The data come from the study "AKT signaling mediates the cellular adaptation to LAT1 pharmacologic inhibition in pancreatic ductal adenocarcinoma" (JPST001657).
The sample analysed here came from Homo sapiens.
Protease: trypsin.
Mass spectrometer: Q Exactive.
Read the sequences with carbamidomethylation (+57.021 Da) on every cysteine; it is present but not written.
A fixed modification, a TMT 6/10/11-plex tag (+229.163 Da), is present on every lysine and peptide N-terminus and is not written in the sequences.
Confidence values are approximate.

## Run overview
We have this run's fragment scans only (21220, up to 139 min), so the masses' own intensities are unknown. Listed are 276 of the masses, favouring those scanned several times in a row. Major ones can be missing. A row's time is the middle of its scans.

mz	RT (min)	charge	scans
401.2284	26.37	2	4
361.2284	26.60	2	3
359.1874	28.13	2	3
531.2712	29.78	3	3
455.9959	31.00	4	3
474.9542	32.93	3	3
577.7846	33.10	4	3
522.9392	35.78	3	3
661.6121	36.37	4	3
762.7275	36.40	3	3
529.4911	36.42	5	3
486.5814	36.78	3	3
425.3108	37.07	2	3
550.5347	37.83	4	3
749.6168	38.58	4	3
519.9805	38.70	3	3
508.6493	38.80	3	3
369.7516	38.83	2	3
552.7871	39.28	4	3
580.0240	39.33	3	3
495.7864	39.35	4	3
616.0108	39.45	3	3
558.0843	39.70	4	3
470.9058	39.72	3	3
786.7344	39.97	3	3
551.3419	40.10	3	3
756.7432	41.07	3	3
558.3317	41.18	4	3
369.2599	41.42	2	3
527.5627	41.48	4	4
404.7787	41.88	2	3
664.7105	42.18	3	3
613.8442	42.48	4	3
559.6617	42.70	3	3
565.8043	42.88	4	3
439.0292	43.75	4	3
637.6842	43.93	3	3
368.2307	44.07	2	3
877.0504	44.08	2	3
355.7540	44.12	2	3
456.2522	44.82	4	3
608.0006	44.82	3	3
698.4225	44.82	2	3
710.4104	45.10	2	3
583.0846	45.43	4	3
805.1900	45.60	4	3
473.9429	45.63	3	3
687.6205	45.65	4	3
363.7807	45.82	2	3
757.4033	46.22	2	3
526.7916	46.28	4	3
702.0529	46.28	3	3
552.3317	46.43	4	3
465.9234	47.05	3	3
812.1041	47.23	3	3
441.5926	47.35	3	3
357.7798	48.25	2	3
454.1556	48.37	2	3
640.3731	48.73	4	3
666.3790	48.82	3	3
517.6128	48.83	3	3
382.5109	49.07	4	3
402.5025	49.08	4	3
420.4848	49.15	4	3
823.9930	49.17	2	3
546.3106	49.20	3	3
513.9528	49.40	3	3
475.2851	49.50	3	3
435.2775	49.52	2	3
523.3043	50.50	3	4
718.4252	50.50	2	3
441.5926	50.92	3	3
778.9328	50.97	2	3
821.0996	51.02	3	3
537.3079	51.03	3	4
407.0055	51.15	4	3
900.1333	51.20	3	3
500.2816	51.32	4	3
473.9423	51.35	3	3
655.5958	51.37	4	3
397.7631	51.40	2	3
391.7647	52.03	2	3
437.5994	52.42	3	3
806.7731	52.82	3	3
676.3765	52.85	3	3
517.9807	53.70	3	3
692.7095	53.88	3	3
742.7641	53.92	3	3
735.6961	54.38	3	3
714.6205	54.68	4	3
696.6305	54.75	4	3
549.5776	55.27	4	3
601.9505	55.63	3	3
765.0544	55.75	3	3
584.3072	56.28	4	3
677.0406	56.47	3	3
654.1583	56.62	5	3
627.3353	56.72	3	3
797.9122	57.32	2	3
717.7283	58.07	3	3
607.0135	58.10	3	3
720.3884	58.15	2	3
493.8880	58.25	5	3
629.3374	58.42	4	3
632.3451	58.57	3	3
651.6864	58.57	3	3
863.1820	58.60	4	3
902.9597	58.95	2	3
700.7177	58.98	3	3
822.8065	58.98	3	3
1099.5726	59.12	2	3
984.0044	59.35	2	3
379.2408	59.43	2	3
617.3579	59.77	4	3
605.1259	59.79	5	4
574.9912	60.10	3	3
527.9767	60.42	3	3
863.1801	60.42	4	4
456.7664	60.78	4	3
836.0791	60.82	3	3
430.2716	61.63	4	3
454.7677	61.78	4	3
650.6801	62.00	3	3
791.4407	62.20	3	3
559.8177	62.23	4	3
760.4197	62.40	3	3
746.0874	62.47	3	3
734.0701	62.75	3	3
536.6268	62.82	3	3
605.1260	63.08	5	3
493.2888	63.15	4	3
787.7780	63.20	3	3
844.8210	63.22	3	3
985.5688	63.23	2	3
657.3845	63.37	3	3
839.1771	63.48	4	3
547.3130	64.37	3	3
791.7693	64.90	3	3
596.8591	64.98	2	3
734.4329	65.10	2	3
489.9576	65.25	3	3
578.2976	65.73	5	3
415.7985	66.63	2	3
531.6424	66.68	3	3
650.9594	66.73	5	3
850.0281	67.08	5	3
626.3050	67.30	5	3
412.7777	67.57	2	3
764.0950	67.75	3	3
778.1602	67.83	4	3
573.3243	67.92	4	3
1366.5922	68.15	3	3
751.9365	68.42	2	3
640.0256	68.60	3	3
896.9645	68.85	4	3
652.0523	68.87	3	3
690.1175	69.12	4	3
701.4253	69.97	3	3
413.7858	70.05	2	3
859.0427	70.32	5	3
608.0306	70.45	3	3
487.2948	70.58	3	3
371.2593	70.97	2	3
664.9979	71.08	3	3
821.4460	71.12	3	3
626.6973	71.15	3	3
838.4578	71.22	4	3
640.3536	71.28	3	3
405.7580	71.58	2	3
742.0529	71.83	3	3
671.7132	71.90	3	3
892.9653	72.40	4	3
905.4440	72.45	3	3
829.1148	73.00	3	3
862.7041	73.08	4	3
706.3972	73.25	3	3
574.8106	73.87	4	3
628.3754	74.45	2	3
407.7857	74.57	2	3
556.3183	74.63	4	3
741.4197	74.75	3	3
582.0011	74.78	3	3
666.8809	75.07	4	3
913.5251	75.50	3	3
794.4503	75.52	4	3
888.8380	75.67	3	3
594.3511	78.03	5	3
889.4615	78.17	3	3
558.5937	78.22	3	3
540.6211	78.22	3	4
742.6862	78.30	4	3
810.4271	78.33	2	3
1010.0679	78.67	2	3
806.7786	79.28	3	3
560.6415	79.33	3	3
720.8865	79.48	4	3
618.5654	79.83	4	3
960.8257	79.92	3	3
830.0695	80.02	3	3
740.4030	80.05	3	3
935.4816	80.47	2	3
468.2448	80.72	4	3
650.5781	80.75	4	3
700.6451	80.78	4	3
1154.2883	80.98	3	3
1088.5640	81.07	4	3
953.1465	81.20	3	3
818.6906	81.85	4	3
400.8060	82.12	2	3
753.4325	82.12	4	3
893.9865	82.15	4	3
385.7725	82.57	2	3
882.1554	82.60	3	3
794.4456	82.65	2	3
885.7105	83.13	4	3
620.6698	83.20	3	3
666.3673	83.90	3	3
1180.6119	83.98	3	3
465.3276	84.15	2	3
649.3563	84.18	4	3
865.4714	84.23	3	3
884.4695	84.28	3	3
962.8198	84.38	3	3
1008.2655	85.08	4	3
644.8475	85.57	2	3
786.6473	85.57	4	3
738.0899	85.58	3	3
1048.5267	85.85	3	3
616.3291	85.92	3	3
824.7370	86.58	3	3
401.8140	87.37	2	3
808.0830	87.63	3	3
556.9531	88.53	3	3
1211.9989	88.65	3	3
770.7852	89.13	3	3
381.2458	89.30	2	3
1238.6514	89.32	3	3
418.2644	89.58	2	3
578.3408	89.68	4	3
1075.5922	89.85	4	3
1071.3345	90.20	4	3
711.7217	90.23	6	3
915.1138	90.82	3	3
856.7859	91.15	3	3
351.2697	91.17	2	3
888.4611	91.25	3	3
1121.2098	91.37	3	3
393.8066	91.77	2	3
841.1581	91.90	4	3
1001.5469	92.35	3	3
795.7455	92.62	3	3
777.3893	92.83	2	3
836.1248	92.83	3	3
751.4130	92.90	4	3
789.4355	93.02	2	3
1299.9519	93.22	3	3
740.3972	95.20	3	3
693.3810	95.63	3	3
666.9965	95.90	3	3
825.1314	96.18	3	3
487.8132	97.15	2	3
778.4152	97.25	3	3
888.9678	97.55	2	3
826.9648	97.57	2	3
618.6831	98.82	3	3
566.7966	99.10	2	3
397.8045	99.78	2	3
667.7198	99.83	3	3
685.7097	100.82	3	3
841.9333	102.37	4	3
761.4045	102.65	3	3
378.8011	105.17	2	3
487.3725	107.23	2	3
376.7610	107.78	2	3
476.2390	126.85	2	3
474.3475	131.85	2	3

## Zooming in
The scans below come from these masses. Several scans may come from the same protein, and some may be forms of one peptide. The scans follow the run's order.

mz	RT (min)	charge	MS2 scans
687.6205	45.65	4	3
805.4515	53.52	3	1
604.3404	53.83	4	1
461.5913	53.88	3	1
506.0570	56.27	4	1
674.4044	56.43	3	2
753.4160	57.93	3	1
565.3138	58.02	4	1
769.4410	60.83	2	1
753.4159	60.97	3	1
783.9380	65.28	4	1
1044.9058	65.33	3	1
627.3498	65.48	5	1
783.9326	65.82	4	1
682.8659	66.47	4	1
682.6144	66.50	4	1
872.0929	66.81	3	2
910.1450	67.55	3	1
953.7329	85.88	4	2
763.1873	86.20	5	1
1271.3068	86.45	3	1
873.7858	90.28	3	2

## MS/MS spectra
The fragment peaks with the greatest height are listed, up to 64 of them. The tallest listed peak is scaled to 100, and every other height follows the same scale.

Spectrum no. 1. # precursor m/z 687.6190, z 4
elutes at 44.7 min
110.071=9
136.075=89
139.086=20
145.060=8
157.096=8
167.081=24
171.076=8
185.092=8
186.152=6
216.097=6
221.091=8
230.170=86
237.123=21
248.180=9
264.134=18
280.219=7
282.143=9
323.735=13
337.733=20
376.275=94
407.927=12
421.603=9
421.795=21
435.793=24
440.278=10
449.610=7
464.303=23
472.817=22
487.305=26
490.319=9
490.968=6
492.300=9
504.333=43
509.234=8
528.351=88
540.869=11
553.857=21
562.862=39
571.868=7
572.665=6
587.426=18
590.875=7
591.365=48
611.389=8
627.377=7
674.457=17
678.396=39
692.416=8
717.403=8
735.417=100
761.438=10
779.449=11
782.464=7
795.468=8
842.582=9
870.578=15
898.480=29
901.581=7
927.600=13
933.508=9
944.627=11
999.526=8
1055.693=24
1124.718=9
What it could be: no peptide assigned

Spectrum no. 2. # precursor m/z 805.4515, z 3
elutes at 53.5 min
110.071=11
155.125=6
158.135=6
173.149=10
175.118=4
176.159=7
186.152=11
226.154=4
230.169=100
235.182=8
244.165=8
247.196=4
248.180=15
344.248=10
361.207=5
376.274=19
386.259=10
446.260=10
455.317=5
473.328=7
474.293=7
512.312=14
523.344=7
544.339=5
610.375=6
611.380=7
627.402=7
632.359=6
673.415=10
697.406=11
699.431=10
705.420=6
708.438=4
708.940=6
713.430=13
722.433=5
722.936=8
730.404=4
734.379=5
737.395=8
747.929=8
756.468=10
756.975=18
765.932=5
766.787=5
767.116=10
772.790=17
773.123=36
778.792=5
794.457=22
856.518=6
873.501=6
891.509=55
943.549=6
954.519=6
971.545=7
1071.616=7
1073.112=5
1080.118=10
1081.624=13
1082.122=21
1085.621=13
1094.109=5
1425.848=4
What it could be:
  RGS[+79.9663]VSSVSPKPPSSFK (prob. 0.35)
  RGSVSSVS[+79.9663]PKPPSSFK (prob. 0.35)
  RGSVS[+79.9663]SVSPKPPSSFK (prob. 0.15)
  RGSVSS[+79.9663]VSPKPPSSFK (prob. 0.15)
Fragment ions (top candidate): 376.274 -> y1, 523.344 -> y2, 610.375 -> y3, 697.406 -> y4, 794.457 -> y5, 891.509 -> y6, 446.260 -> y6++, 673.415 -> y8++, 873.501 -> y6-H2O, 512.312 -> b3-H3PO4, 611.380 -> b4-H3PO4, 971.545 -> b8-H3PO4, 1425.848 -> b10-H3PO4, 713.430 -> b10-H3PO4++, 772.790 -> prec-H3PO4+++, 230.169 -> cleaved tag, 773.123 -> prec-H3PO4+++ M+1

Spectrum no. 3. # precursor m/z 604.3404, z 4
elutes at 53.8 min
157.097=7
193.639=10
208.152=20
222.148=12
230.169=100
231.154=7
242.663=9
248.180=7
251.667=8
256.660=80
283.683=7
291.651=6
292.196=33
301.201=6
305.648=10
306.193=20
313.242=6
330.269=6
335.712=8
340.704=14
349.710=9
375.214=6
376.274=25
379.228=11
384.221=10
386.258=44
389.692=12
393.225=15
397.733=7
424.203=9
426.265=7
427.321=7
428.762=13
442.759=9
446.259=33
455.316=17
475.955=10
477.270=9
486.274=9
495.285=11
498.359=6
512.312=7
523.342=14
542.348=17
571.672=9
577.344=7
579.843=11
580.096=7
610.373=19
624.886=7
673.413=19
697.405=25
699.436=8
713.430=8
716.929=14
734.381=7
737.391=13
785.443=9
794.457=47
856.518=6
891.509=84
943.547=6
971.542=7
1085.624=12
What it could be:
  RGS[+79.9663]VSSVSPKPPSSFK (prob. 0.99)
Fragment ions: 376.274 -> y1, 523.342 -> y2, 610.373 -> y3, 697.405 -> y4, 794.457 -> y5, 397.733 -> y5++, 891.509 -> y6, 446.259 -> y6++, 624.886 -> y7++, 673.413 -> y8++, 716.929 -> y9++, 193.639 -> b1++, 222.148 -> b2++, 305.648 -> b3++, 426.265 -> b2-NH3, 512.312 -> b3-H3PO4, 256.660 -> b3-H3PO4++, 306.193 -> b4-H3PO4++, 349.710 -> b5-H3PO4++, 389.692 -> b5-H2O++, 785.443 -> b6-H3PO4, 393.225 -> b6-H3PO4++, 442.759 -> b7-H3PO4++, 971.542 -> b8-H3PO4, 486.274 -> b8-H3PO4++, 713.430 -> b10-H3PO4++, 579.843 -> prec-H3PO4++++, 427.321 -> PK-CO internal, 455.316 -> PK internal, 542.348 -> SPK internal, 230.169 -> cleaved tag, 580.096 -> prec-H3PO4++++ M+1

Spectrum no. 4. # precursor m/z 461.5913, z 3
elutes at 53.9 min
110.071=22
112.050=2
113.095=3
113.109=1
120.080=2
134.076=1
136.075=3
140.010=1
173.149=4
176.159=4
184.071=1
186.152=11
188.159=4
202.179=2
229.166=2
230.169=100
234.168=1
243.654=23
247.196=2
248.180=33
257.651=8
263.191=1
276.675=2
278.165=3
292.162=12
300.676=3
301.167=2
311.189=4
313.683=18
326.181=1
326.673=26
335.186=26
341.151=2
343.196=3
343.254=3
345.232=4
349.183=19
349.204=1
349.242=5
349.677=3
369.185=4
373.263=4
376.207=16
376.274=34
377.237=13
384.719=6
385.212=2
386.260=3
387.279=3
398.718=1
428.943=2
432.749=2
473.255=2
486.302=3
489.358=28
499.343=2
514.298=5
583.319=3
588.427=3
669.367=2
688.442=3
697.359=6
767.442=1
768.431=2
What it could be:
  FHS[+79.9663]NVLK (prob. 0.99)
Fragment ions: 376.274 -> y1, 489.358 -> y2, 588.427 -> y3, 377.237 -> b1, 514.298 -> b2, 257.651 -> b2++, 341.151 -> b3++, 583.319 -> b3-H3PO4, 292.162 -> b3-H3PO4++, 697.359 -> b4-H3PO4, 349.183 -> b4-H3PO4++, 398.718 -> b5-H3PO4++, 349.242 -> a1, 486.302 -> a2, 110.071 -> imm. H, 120.080 -> imm. F, 230.169 -> cleaved tag

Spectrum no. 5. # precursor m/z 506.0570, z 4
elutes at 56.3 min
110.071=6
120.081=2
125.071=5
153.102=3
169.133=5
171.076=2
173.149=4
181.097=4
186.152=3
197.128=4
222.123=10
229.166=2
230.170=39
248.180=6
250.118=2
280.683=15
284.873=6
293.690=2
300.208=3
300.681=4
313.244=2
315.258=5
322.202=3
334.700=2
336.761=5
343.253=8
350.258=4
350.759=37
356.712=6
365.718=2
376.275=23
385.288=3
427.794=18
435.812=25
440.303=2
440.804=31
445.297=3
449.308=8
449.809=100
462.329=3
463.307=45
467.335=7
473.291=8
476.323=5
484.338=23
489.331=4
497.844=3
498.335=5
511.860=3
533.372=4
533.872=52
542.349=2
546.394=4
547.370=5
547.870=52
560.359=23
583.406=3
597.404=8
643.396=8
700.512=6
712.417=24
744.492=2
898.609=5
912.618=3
What it could be:
  IKPTPVVST[+79.9663]PSK (prob. 0.95)
Fragment ions: 376.275 -> y1, 463.307 -> y2, 560.359 -> y3, 280.683 -> y3++, 343.253 -> b1, 700.512 -> b2, 350.759 -> b2++, 898.609 -> b4, 449.809 -> b4++, 498.335 -> b5++, 547.870 -> b6++, 597.404 -> b7++, 445.297 -> y2-H2O, 542.349 -> y3-H2O, 643.396 -> y4-H3PO4, 322.202 -> y4-H3PO4++, 365.718 -> y5-H3PO4++, 440.804 -> b4-H2O++, 489.331 -> b5-H2O++, 315.258 -> a1, 169.133 -> PV-CO internal, 197.128 -> PV internal, 230.170 -> cleaved tag

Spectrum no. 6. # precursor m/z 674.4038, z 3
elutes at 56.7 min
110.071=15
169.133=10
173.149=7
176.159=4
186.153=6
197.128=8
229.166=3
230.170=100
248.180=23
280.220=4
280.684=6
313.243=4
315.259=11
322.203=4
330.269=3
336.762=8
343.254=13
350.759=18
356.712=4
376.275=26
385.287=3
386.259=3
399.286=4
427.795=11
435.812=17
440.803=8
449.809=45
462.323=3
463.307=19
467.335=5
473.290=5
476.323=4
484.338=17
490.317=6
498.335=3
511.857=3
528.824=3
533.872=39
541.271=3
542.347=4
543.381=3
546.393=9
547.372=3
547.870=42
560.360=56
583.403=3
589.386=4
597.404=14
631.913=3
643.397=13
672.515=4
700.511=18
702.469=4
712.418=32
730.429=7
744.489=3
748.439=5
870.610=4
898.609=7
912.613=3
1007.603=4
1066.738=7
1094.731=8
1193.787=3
The same neutral mass as scan 5, at another charge and at about the same time. The peaks in common include that scan's b4++, b5++, b6++, b7++, y1, y2, y3 and y3++.
What it could be:
  IKPTPVVST[+79.9663]PSK (prob. 0.90)
  IKPTPVVS[+79.9663]TPSK (prob. 0.05)
Fragment ions (top candidate): 376.275 -> y1, 463.307 -> y2, 560.360 -> y3, 280.684 -> y3++, 343.254 -> b1, 700.511 -> b2, 350.759 -> b2++, 399.286 -> b3++, 898.609 -> b4, 449.809 -> b4++, 498.335 -> b5++, 1094.731 -> b6, 547.870 -> b6++, 597.404 -> b7++, 542.347 -> y3-H2O, 643.397 -> y4-H3PO4, 322.203 -> y4-H3PO4++, 730.429 -> y5-H3PO4, 440.803 -> b4-H2O++, 631.913 -> b8-H2O++, 315.259 -> a1, 672.515 -> a2, 870.610 -> a4, 1066.738 -> a6, 169.133 -> PV-CO internal, 197.128 -> PV internal, 230.170 -> cleaved tag

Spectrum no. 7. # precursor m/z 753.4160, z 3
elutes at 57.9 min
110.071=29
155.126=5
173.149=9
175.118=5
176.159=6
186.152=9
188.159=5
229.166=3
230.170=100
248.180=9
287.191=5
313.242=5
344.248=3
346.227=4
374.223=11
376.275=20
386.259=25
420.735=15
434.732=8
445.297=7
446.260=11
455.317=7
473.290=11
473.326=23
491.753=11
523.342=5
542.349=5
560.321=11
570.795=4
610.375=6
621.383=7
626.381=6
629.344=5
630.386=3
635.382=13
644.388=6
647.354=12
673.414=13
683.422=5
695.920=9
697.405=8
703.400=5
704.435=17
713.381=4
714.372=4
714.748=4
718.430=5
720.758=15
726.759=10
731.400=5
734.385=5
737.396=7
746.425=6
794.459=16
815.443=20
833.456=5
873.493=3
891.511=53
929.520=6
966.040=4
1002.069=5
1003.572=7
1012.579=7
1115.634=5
Against scan 3, this peptide measures about 156.11 Da lighter. Shared peaks include that scan's y1, y2, y3, y4, y5, y6, y6++ and y8++.
What it could be:
  GSVSSVS[+79.9663]PKPPSSFK (prob. 0.99)
Fragment ions: 376.275 -> y1, 523.342 -> y2, 610.375 -> y3, 697.405 -> y4, 794.459 -> y5, 891.511 -> y6, 446.260 -> y6++, 673.414 -> y8++, 287.191 -> b1, 374.223 -> b2, 473.290 -> b3, 560.321 -> b4, 647.354 -> b5, 746.425 -> b6, 873.493 -> y6-H2O, 629.344 -> b5-H2O, 815.443 -> b7-H3PO4, 635.382 -> b9-H3PO4++, 346.227 -> a2, 445.297 -> a3, 718.430 -> a6, 720.758 -> prec-H3PO4+++, 230.170 -> cleaved tag

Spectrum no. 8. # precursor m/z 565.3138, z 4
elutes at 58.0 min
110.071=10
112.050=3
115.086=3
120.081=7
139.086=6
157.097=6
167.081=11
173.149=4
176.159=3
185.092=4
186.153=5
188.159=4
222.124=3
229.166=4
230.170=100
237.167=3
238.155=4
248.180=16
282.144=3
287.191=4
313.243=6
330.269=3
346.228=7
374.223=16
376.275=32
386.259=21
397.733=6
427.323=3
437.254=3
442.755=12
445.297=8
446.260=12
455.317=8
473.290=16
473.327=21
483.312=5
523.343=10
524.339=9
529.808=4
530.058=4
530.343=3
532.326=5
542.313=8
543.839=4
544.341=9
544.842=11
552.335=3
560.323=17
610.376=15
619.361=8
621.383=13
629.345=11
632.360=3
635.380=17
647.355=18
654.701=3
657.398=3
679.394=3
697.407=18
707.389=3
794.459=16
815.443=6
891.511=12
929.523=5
Same neutral mass as scan 7, in a different charge state and at about the same time. Recurring here: scan 7's b5, y1, y2, y3, y4, y5, y6 and y6++.
What it could be:
  GSVSSVS[+79.9663]PKPPSSFK (prob. 0.98)
Fragment ions: 376.275 -> y1, 523.343 -> y2, 610.376 -> y3, 697.407 -> y4, 794.459 -> y5, 397.733 -> y5++, 891.511 -> y6, 446.260 -> y6++, 287.191 -> b1, 374.223 -> b2, 473.290 -> b3, 560.323 -> b4, 647.355 -> b5, 679.394 -> y4-H2O, 437.254 -> y6-H2O++, 542.313 -> b4-H2O, 629.345 -> b5-H2O, 815.443 -> b7-H3PO4, 635.380 -> b9-H3PO4++, 346.228 -> a2, 445.297 -> a3, 532.326 -> a4, 619.361 -> a5, 157.097 -> PS-CO internal, 167.081 -> PS-H2O internal, 185.092 -> PS internal, 282.144 -> PPS internal, 427.323 -> PK-CO internal, 455.317 -> PK internal, 120.081 -> imm. F, 230.170 -> cleaved tag

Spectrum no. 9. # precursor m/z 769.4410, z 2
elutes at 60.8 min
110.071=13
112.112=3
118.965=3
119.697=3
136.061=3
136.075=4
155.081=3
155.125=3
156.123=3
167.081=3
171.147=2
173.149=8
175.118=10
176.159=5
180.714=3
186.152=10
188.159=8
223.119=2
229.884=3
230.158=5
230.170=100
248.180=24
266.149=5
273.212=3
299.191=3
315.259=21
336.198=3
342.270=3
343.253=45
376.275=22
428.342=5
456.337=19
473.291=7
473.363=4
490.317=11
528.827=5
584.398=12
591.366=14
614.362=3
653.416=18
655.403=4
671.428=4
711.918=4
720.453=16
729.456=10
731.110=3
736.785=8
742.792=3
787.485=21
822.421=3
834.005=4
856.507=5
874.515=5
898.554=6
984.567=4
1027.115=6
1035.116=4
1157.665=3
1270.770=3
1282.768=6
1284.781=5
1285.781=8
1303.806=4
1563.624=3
What it could be:
  LIQS[+79.9663]PVTNK (prob. 0.99)
Fragment ions: 376.275 -> y1, 490.317 -> y2, 591.366 -> y3, 787.485 -> y5, 343.253 -> b1, 456.337 -> b2, 584.398 -> b3, 473.291 -> y2-NH3, 856.507 -> y6-H3PO4, 984.567 -> y7-H3PO4, 653.416 -> b4-H3PO4, 315.259 -> a1, 428.342 -> a2, 720.453 -> prec-H3PO4++, 230.170 -> cleaved tag

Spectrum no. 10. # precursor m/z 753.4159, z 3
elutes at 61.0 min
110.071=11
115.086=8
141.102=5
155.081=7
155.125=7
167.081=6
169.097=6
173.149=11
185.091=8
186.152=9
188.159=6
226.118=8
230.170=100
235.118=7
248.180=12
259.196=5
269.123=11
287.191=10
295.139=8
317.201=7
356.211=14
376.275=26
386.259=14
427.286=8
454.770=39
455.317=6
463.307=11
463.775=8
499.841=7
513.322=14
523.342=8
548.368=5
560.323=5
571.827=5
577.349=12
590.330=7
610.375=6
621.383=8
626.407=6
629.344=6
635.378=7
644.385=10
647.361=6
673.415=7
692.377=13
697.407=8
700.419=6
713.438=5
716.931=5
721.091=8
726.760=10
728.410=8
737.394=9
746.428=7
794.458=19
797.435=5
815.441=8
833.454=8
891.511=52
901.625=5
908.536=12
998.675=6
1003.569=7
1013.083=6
The same neutral mass as scan 8, at another charge, but 3 min later. The peaks in common include scan 8's b4, b5, y1, y2, y3, y4, y5 and y6.
What it could be:
  GSVSSVS[+79.9663]PKPPSSFK (prob. 0.80)
  GSVSS[+79.9663]VSPKPPSSFK (prob. 0.15)
Fragment ions (top candidate): 376.275 -> y1, 523.342 -> y2, 610.375 -> y3, 697.407 -> y4, 794.458 -> y5, 891.511 -> y6, 673.415 -> y8++, 287.191 -> b1, 560.323 -> b4, 647.361 -> b5, 746.428 -> b6, 797.435 -> y10-H2O++, 356.211 -> b2-H2O, 629.344 -> b5-H2O, 728.410 -> b6-H2O, 815.441 -> b7-H3PO4, 635.378 -> b9-H3PO4++, 259.196 -> a1, 230.170 -> cleaved tag

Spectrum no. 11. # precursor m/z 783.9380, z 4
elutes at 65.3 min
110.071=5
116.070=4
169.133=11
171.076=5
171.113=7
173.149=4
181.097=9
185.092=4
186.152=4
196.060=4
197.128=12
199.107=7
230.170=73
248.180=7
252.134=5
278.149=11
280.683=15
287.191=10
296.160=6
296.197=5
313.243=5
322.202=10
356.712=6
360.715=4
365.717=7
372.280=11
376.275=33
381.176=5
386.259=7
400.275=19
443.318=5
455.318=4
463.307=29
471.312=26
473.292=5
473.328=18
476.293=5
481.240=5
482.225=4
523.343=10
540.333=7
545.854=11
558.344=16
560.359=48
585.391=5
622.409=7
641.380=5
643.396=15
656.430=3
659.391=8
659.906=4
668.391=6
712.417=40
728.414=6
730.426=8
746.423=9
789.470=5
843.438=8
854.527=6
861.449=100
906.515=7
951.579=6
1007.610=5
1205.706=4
Against scan 5, this peptide measures about 1111.52 Da heavier. Recurring here: that scan's y1, y2, y3 and y3++. Moved by the same mass, divided by the ion's charge: scan 5's b2++ to 906.515 (b14++ here).
What it could be:
  GIASTSDPPTANIKPTPVVST[+79.9663]PSK (prob. 0.98)
Fragment ions: 376.275 -> y1, 463.307 -> y2, 560.359 -> y3, 280.683 -> y3++, 287.191 -> b1, 400.275 -> b2, 471.312 -> b3, 558.344 -> b4, 659.391 -> b5, 746.423 -> b6, 861.449 -> b7, 906.515 -> b14++, 643.396 -> y4-H3PO4, 322.202 -> y4-H3PO4++, 730.426 -> y5-H3PO4, 365.717 -> y5-H3PO4++, 540.333 -> b4-H2O, 641.380 -> b5-H2O, 728.414 -> b6-H2O, 843.438 -> b7-H2O, 372.280 -> a2, 443.318 -> a3, 169.133 -> PV-CO internal, 171.113 -> PT-CO internal, 181.097 -> PT-H2O internal, 185.092 -> PS internal, 197.128 -> PV internal, 199.107 -> PT internal, 278.149 -> PPT-H2O internal, 296.160 -> PPT internal, 296.197 -> PVV internal, 455.318 -> KP internal, 481.240 -> PPTAN internal, 585.391 -> NIK internal, 656.430 -> ANIK internal, 854.527 -> PTANIK internal, 230.170 -> cleaved tag

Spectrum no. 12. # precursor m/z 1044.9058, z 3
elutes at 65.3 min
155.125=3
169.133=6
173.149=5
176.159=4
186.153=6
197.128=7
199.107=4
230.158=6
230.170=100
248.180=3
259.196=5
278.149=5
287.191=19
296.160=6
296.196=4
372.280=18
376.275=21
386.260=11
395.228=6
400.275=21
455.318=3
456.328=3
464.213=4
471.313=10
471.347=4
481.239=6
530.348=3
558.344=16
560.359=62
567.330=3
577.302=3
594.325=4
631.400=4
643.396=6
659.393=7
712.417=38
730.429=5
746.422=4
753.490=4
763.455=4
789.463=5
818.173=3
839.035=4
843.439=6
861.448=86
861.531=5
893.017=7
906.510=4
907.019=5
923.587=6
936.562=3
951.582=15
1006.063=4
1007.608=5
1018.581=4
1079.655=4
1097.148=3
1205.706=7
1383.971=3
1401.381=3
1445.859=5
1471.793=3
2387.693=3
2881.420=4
Same neutral mass as scan 11, in a different charge state and at about the same time. Recurring here: that scan's b3, b4, b5, b6, b7, b14++, y1 and y3.
What it could be:
  GIASTSDPPTANIKPTPVVST[+79.9663]PSK (prob. 0.90)
  GIASTSDPPTANIKPTPVVS[+79.9663]TPSK (prob. 0.10)
Fragment ions (top candidate): 376.275 -> y1, 560.359 -> y3, 287.191 -> b1, 400.275 -> b2, 471.313 -> b3, 558.344 -> b4, 659.393 -> b5, 746.422 -> b6, 861.448 -> b7, 906.510 -> b14++, 643.396 -> y4-H3PO4, 730.429 -> y5-H3PO4, 843.439 -> b7-H2O, 259.196 -> a1, 372.280 -> a2, 530.348 -> a4, 631.400 -> a5, 169.133 -> PV-CO internal, 197.128 -> PV internal, 199.107 -> PT internal, 278.149 -> PPT-H2O internal, 296.160 -> PPT internal, 296.196 -> PVV internal, 395.228 -> PTPV internal, 455.318 -> KP internal, 471.347 -> IK internal, 481.239 -> PPTAN internal, 594.325 -> PPTANI internal, 230.170 -> cleaved tag, 907.019 -> b14++ M+1

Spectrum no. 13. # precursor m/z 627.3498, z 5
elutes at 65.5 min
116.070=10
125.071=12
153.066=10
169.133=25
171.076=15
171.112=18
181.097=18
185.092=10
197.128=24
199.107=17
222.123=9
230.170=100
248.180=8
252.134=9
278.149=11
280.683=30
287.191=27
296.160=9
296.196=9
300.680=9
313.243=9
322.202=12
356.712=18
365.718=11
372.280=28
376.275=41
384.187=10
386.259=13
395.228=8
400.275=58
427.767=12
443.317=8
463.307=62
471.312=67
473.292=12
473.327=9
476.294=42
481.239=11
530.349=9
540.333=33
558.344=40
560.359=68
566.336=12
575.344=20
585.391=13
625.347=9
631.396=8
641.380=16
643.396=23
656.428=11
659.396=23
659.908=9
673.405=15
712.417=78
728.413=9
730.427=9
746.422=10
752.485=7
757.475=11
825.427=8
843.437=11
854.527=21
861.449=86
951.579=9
The same neutral mass as scan 11, at another charge and at about the same time. The peaks in common include scan 11's b4, b5, b6, b7, y1, y2, y3 and y3++.
What it could be:
  GIASTSDPPTANIKPTPVVST[+79.9663]PSK (prob. 0.98)
Fragment ions: 376.275 -> y1, 463.307 -> y2, 560.359 -> y3, 280.683 -> y3++, 287.191 -> b1, 400.275 -> b2, 471.312 -> b3, 558.344 -> b4, 659.396 -> b5, 746.422 -> b6, 861.449 -> b7, 643.396 -> y4-H3PO4, 322.202 -> y4-H3PO4++, 730.427 -> y5-H3PO4, 365.718 -> y5-H3PO4++, 540.333 -> b4-H2O, 641.380 -> b5-H2O, 728.413 -> b6-H2O, 843.437 -> b7-H2O, 372.280 -> a2, 443.317 -> a3, 530.349 -> a4, 631.396 -> a5, 169.133 -> PV-CO internal, 171.112 -> PT-CO internal, 181.097 -> PT-H2O internal, 185.092 -> PS internal, 197.128 -> PV internal, 199.107 -> PT internal, 278.149 -> PPT-H2O internal, 296.160 -> PPT internal, 296.196 -> PVV internal, 384.187 -> PTAN internal, 395.228 -> PTPV internal, 481.239 -> PPTAN internal, 585.391 -> NIK internal, 656.428 -> ANIK internal, 854.527 -> PTANIK internal, 230.170 -> cleaved tag

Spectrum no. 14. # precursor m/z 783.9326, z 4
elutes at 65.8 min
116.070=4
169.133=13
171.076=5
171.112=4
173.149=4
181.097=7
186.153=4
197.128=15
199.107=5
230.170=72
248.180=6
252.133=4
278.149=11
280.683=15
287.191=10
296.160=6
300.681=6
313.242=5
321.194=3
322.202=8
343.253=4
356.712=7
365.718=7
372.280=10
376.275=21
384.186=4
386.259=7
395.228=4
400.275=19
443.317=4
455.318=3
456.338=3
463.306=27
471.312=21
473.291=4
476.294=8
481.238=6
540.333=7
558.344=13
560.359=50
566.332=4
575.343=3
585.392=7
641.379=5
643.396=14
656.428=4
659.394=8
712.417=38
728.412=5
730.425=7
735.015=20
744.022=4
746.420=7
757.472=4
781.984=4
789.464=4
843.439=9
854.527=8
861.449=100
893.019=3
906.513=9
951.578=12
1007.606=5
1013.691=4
Same neutral mass as scan 12, at another charge and at about the same time. Recurring here: that scan's b3, b4, b5, b6, b7, b14++, y1 and y3.
What it could be:
  GIASTSDPPTANIKPTPVVST[+79.9663]PSK (prob. 0.98)
Fragment ions: 376.275 -> y1, 463.306 -> y2, 560.359 -> y3, 280.683 -> y3++, 287.191 -> b1, 400.275 -> b2, 471.312 -> b3, 558.344 -> b4, 659.394 -> b5, 746.420 -> b6, 861.449 -> b7, 906.513 -> b14++, 643.396 -> y4-H3PO4, 322.202 -> y4-H3PO4++, 730.425 -> y5-H3PO4, 365.718 -> y5-H3PO4++, 540.333 -> b4-H2O, 641.379 -> b5-H2O, 728.412 -> b6-H2O, 843.439 -> b7-H2O, 372.280 -> a2, 443.317 -> a3, 169.133 -> PV-CO internal, 171.112 -> PT-CO internal, 181.097 -> PT-H2O internal, 197.128 -> PV internal, 199.107 -> PT internal, 278.149 -> PPT-H2O internal, 296.160 -> PPT internal, 384.186 -> PTAN internal, 395.228 -> PTPV internal, 455.318 -> KP internal, 481.238 -> PPTAN internal, 585.392 -> NIK internal, 656.428 -> ANIK internal, 854.527 -> PTANIK internal, 230.170 -> cleaved tag

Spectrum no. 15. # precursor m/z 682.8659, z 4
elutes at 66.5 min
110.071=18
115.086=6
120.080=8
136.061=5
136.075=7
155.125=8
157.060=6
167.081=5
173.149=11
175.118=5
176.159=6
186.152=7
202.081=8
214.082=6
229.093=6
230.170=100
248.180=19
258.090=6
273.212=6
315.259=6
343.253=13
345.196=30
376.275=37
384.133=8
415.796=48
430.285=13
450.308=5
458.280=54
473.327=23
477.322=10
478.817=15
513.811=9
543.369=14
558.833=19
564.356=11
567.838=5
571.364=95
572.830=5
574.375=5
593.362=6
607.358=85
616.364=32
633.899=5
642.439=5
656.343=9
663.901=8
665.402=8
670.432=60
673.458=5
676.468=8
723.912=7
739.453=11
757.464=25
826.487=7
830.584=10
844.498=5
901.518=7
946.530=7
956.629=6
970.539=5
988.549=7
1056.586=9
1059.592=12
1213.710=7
What it could be:
  DLLVSSGSNNSLPCGS[+79.9663]PKK selected as M+1 (prob. 0.99)
Fragment ions: 376.275 -> y1, 830.584 -> y3, 415.796 -> y3++, 656.343 -> y7++, 345.196 -> b1, 458.280 -> b2, 571.364 -> b3, 670.432 -> b4, 757.464 -> b5, 844.498 -> b6, 901.518 -> b7, 988.549 -> b8, 450.308 -> y4-H3PO4++, 956.629 -> y5-H3PO4, 478.817 -> y5-H3PO4++, 558.833 -> y6-H3PO4++, 1213.710 -> y7-H3PO4, 607.358 -> y7-H3PO4++, 663.901 -> y8-H3PO4++, 739.453 -> b5-H2O, 826.487 -> b6-H2O, 970.539 -> b8-H2O, 430.285 -> a2, 543.369 -> a3, 642.439 -> a4, 202.081 -> SN internal, 229.093 -> NN internal, 258.090 -> PC internal, 230.170 -> cleaved tag

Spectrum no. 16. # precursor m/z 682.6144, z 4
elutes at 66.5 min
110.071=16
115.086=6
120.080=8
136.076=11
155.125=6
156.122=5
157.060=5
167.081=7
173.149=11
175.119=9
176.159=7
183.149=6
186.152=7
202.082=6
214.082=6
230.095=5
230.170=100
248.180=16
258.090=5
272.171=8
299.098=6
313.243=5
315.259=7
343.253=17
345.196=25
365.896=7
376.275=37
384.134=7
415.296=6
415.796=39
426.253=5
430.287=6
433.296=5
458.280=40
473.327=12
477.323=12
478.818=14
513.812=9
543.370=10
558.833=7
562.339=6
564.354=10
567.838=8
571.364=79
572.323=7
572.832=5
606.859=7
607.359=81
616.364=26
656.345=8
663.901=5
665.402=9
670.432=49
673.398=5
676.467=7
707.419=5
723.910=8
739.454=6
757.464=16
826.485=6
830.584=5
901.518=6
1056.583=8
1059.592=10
What it could be:
  DLLVSSGSNNSLPCGS[+79.9663]PKK (prob. 0.99)
Fragment ions: 376.275 -> y1, 830.584 -> y3, 415.796 -> y3++, 656.345 -> y7++, 345.196 -> b1, 458.280 -> b2, 571.364 -> b3, 670.432 -> b4, 757.464 -> b5, 901.518 -> b7, 478.818 -> y5-H3PO4++, 558.833 -> y6-H3PO4++, 607.359 -> y7-H3PO4++, 663.901 -> y8-H3PO4++, 707.419 -> y9-H3PO4++, 739.454 -> b5-H2O, 826.485 -> b6-H2O, 430.287 -> a2, 543.370 -> a3, 202.082 -> SN internal, 230.095 -> PC-CO internal, 258.090 -> PC internal, 230.170 -> cleaved tag

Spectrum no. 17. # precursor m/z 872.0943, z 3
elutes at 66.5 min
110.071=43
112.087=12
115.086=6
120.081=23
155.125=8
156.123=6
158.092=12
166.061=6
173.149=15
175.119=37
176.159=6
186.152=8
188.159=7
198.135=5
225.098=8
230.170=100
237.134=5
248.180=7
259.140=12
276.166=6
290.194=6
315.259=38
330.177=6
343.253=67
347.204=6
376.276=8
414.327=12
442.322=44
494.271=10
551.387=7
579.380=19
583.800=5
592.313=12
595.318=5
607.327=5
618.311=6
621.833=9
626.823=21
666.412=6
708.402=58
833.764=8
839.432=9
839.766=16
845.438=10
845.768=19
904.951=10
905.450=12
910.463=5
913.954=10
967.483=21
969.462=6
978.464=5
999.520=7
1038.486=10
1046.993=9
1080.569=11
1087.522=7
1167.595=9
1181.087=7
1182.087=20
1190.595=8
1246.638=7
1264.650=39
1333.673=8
What it could be:
  LVHSGSGCRS[+79.9663]PSLGSDLTFATR (prob. 0.99)
Fragment ions: 175.119 -> y1, 276.166 -> y2, 347.204 -> y3, 494.271 -> y4, 595.318 -> y5, 708.402 -> y6, 910.463 -> y8, 967.483 -> y9, 1080.569 -> y10, 1167.595 -> y11, 1264.650 -> y12, 343.253 -> b1, 442.322 -> b2, 579.380 -> b3, 290.194 -> b3++, 666.412 -> b4, 592.313 -> b9++, 158.092 -> y1-NH3, 259.140 -> y2-NH3, 330.177 -> y3-NH3, 1246.638 -> y12-H2O, 1333.673 -> y13-H3PO4, 969.462 -> y19-H3PO4++, 1087.522 -> y21-H3PO4++, 583.800 -> b9-NH3++, 626.823 -> b10-H3PO4++, 904.951 -> b16-H3PO4++, 315.259 -> a1, 414.327 -> a2, 551.387 -> a3, 839.432 -> prec-H3PO4+++, 225.098 -> HS internal, 237.134 -> VH internal, 110.071 -> imm. H, 112.087 -> imm. R-NH3, 120.081 -> imm. F, 230.170 -> cleaved tag, 839.766 -> prec-H3PO4+++ M+1, 905.450 -> b16-H3PO4++ M+1

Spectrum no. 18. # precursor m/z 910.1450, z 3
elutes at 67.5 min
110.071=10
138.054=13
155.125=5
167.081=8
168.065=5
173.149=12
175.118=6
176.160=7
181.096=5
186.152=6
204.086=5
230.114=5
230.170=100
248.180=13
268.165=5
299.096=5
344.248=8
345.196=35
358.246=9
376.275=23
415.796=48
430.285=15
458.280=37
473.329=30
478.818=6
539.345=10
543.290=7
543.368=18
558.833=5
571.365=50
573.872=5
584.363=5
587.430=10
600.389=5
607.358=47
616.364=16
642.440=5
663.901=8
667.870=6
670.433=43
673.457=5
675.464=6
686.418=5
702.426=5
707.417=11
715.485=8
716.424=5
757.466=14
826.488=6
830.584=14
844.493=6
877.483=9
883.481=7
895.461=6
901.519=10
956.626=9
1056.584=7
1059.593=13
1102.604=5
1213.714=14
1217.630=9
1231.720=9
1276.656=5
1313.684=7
What it could be:
  DLLVSSGSNNSLPCGS[+79.9663]PKK selected as M+1 (prob. 0.98)
Fragment ions: 376.275 -> y1, 830.584 -> y3, 415.796 -> y3++, 345.196 -> b1, 458.280 -> b2, 571.365 -> b3, 670.433 -> b4, 757.466 -> b5, 844.493 -> b6, 901.519 -> b7, 956.626 -> y5-H3PO4, 478.818 -> y5-H3PO4++, 558.833 -> y6-H3PO4++, 1213.714 -> y7-H3PO4, 607.358 -> y7-H3PO4++, 663.901 -> y8-H3PO4++, 707.417 -> y9-H3PO4++, 826.488 -> b6-H2O, 430.285 -> a2, 543.368 -> a3, 642.440 -> a4, 230.170 -> cleaved tag

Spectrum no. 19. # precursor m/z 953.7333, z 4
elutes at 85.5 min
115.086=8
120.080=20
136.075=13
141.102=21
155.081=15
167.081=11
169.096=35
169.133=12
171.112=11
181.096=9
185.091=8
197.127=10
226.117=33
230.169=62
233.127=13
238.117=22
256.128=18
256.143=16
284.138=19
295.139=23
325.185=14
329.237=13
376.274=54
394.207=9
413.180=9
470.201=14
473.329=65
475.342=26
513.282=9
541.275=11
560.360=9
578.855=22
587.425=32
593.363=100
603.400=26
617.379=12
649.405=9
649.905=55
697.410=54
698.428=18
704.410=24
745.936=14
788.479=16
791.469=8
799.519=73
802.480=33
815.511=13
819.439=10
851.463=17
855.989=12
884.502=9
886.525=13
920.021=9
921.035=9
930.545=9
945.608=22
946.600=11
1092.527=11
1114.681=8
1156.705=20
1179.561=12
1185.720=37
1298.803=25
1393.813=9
What it could be:
  KPSLVSDLPWEGAAPQS[+79.9663]PSFSGSEDSGSPK (prob. 0.80)
  KPSLVSDLPWEGAAPQSPS[+79.9663]FSGSEDSGSPK (prob. 0.20)
Fragment ions (top candidate): 376.274 -> y1, 473.329 -> y2, 560.360 -> y3, 617.379 -> y4, 704.410 -> y5, 819.439 -> y6, 1092.527 -> y9, 1179.561 -> y10, 587.425 -> b1, 1185.720 -> b7, 593.363 -> b7++, 1298.803 -> b8, 649.905 -> b8++, 698.428 -> b9++, 791.469 -> b10++, 855.989 -> b11++, 884.502 -> b12++, 920.021 -> b13++, 413.180 -> PWE internal, 470.201 -> PWEG internal, 120.080 -> imm. F, 230.169 -> cleaved tag

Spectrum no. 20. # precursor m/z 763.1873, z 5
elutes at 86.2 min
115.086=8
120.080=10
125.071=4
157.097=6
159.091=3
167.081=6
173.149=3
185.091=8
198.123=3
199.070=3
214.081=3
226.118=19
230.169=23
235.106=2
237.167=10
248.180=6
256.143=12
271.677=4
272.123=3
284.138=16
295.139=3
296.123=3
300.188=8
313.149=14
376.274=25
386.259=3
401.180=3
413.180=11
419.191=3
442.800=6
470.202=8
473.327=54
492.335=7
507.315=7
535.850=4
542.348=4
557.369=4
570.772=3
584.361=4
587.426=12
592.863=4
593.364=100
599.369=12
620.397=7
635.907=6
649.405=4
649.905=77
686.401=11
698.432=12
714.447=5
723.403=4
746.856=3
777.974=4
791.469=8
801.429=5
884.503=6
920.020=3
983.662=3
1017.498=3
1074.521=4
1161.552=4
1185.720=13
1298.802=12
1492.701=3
What it could be:
  KPSLVSDLPWEGAAPQSPSFSGSEDSGS[+79.9663]PK (prob. 0.99)
Fragment ions: 376.274 -> y1, 473.327 -> y2, 237.167 -> y2++, 587.426 -> b1, 386.259 -> b3++, 442.800 -> b4++, 983.662 -> b5, 492.335 -> b5++, 535.850 -> b6++, 1185.720 -> b7, 593.364 -> b7++, 1298.802 -> b8, 649.905 -> b8++, 698.432 -> b9++, 791.469 -> b10++, 884.503 -> b12++, 920.020 -> b13++, 542.348 -> y3-H3PO4, 271.677 -> y3-H3PO4++, 599.369 -> y4-H3PO4, 300.188 -> y4-H3PO4++, 686.401 -> y5-H3PO4, 801.429 -> y6-H3PO4, 1017.498 -> y8-H3PO4, 1074.521 -> y9-H3PO4, 1161.552 -> y10-H3PO4, 1492.701 -> y13-H3PO4, 746.856 -> y13-H3PO4++, 584.361 -> b7-H2O++, 157.097 -> PS-CO internal, 167.081 -> PS-H2O internal, 185.091 -> PS internal, 198.123 -> PQ-CO internal, 226.118 -> PQ internal, 235.106 -> SF internal, 256.143 -> PW-CO internal, 272.123 -> SPS internal, 284.138 -> PW internal, 295.139 -> PQS-H2O internal, 313.149 -> PQS internal, 413.180 -> PWE internal, 419.191 -> SPSF internal, 470.202 -> PWEG internal, 120.080 -> imm. F, 159.091 -> imm. W, 230.169 -> cleaved tag

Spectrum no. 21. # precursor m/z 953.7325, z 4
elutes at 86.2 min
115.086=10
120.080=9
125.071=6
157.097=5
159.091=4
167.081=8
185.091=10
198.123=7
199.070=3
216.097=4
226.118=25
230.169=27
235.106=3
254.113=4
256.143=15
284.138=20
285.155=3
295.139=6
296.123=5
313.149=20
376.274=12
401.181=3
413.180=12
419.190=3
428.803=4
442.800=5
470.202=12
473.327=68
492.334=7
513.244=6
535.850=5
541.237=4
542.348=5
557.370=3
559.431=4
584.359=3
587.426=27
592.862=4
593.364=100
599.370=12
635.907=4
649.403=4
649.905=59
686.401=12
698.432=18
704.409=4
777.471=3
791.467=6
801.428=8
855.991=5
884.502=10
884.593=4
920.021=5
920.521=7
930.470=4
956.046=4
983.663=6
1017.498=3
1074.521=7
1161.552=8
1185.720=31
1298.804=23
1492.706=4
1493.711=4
Same neutral mass as scan 20, in a different charge state and at about the same time. Shared peaks include that scan's b8, b8++, b9++, b10++, b12++, b13++, y1 and y2.
What it could be:
  KPSLVSDLPWEGAAPQSPSFSGSEDSGS[+79.9663]PK (prob. 0.98)
Fragment ions: 376.274 -> y1, 473.327 -> y2, 587.426 -> b1, 884.593 -> b4, 442.800 -> b4++, 983.663 -> b5, 492.334 -> b5++, 535.850 -> b6++, 1185.720 -> b7, 593.364 -> b7++, 1298.804 -> b8, 649.905 -> b8++, 698.432 -> b9++, 791.467 -> b10++, 855.991 -> b11++, 884.502 -> b12++, 920.021 -> b13++, 542.348 -> y3-H3PO4, 599.370 -> y4-H3PO4, 686.401 -> y5-H3PO4, 801.428 -> y6-H3PO4, 930.470 -> y7-H3PO4, 1017.498 -> y8-H3PO4, 1074.521 -> y9-H3PO4, 1161.552 -> y10-H3PO4, 1492.706 -> y13-H3PO4, 584.359 -> b7-H2O++, 559.431 -> a1, 157.097 -> PS-CO internal, 167.081 -> PS-H2O internal, 185.091 -> PS internal, 198.123 -> PQ-CO internal, 216.097 -> QS internal, 226.118 -> PQ internal, 235.106 -> SF internal, 256.143 -> PW-CO internal, 284.138 -> PW internal, 295.139 -> PQS-H2O internal, 313.149 -> PQS internal, 413.180 -> PWE internal, 419.190 -> SPSF internal, 470.202 -> PWEG internal, 541.237 -> PWEGA internal, 120.080 -> imm. F, 159.091 -> imm. W, 230.169 -> cleaved tag, 920.521 -> b13++ M+1, 1493.711 -> y13-H3PO4 M+1

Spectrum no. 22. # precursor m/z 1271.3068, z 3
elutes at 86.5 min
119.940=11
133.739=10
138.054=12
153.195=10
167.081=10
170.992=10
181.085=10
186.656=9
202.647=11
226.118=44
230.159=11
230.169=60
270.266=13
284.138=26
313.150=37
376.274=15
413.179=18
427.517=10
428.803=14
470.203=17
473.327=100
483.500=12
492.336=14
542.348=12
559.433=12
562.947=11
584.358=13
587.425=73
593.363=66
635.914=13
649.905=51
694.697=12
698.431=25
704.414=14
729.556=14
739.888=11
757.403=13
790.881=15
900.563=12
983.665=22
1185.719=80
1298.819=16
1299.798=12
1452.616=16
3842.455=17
What it could be:
  KPSLVSDLPWEGAAPQS[+79.9663]PSFSGSEDSGSPK (prob. 0.35)
  KPSLVSDLPWEGAAPQSPSFS[+79.9663]GSEDSGSPK (prob. 0.20)
  KPSLVSDLPWEGAAPQSPSFSGS[+79.9663]EDSGSPK (prob. 0.20)
  KPSLVSDLPWEGAAPQSPS[+79.9663]FSGSEDSGSPK (prob. 0.10)
Fragment ions (top candidate): 376.274 -> y1, 473.327 -> y2, 704.414 -> y5, 587.425 -> b1, 983.665 -> b5, 492.336 -> b5++, 1185.719 -> b7, 593.363 -> b7++, 649.905 -> b8++, 698.431 -> b9++, 542.348 -> y3-H2O, 584.358 -> b7-H2O++, 559.433 -> a1, 226.118 -> PQ internal, 284.138 -> PW internal, 413.179 -> PWE internal, 470.203 -> PWEG internal, 230.169 -> cleaved tag

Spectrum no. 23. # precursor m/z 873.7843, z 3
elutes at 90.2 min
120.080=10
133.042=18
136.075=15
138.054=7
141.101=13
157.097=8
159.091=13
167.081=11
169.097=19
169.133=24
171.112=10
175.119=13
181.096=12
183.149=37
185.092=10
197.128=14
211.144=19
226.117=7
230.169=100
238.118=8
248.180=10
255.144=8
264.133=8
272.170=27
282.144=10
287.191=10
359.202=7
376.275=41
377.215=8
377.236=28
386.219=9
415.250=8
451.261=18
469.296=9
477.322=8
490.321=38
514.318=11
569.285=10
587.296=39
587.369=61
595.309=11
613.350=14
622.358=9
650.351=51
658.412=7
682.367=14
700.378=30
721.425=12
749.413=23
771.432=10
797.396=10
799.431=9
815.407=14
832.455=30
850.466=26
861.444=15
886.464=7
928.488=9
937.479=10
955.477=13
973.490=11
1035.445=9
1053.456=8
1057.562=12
What it could be:
  GLS[+79.9663]SGWSSPLLPAPVCNPNK (prob. 0.60)
  GLSS[+79.9663]GWSSPLLPAPVCNPNK (prob. 0.35)
Fragment ions (top candidate): 376.275 -> y1, 490.321 -> y2, 587.369 -> y3, 861.444 -> y5, 1057.562 -> y7, 287.191 -> b1, 469.296 -> b3-H3PO4, 613.350 -> b5-H3PO4, 799.431 -> b6-H3PO4, 886.464 -> b7-H3PO4, 973.490 -> b8-H3PO4, 1053.456 -> b8-H2O, 133.042 -> imm. C(cam), 159.091 -> imm. W, 230.169 -> cleaved tag

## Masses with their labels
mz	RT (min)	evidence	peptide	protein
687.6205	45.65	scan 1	not assigned	-
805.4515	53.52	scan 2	RGS[+79.9663]VSSVSPKPPSSFK (site uncertain)	DTL
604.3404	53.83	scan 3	RGS[+79.9663]VSSVSPKPPSSFK	DTL
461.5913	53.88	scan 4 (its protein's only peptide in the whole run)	FHS[+79.9663]NVLK	ZBED4 (rests on one peptide)
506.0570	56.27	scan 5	IKPTPVVST[+79.9663]PSK	TPR
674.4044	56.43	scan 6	IKPTPVVST[+79.9663]PSK (site uncertain)	TPR
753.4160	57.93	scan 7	GSVSSVS[+79.9663]PKPPSSFK	DTL
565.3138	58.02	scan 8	GSVSSVS[+79.9663]PKPPSSFK	DTL
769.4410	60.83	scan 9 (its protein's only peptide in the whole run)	LIQS[+79.9663]PVTNK	PIGW (rests on one peptide)
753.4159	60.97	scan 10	GSVSSVS[+79.9663]PKPPSSFK (site uncertain)	DTL
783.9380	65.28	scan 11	GIASTSDPPTANIKPTPVVST[+79.9663]PSK	TPR
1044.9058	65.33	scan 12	GIASTSDPPTANIKPTPVVST[+79.9663]PSK (site uncertain)	TPR
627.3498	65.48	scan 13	GIASTSDPPTANIKPTPVVST[+79.9663]PSK	TPR
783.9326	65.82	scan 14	GIASTSDPPTANIKPTPVVST[+79.9663]PSK	TPR
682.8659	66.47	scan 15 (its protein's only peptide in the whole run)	DLLVSSGSNNSLPCGS[+79.9663]PKK selected as M+1	PRR14L (rests on one peptide)
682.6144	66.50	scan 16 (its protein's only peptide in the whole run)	DLLVSSGSNNSLPCGS[+79.9663]PKK	PRR14L (rests on one peptide)
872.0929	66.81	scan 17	LVHSGSGCRS[+79.9663]PSLGSDLTFATR	SNTB2
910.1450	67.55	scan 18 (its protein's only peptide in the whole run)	DLLVSSGSNNSLPCGS[+79.9663]PKK selected as M+1	PRR14L (rests on one peptide)
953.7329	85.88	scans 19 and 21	KPSLVSDLPWEGAAPQSPSFSGSEDSGS[+79.9663]PK	SNTB2
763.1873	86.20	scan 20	KPSLVSDLPWEGAAPQSPSFSGSEDSGS[+79.9663]PK	SNTB2
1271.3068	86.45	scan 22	KPSLVSDLPWEGAAPQS[+79.9663]PSFSGSEDSGSPK (site uncertain)	SNTB2
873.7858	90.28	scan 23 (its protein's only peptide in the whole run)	GLS[+79.9663]SGWSSPLLPAPVCNPNK (site uncertain)	PASK (rests on one peptide)

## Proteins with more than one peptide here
- Scans 2, 3, 7, 8 and 10: 2 peptides of Denticleless protein homolog (DTL, Q9NZJ0). These scans cover residues 483-498 of its 730 residues.
- Scans 5, 6, 11, 12, 13 and 14: 2 peptides of Nucleoprotein TPR (TPR, P12270). These scans cover residues 1657-1680 of its 2363 residues.
- Scans 17, 19, 20, 21 and 22: 2 peptides of Beta-2-syntrophin (SNTB2, Q13425). These scans cover residues 206-235 and 384-405 of its 540 residues.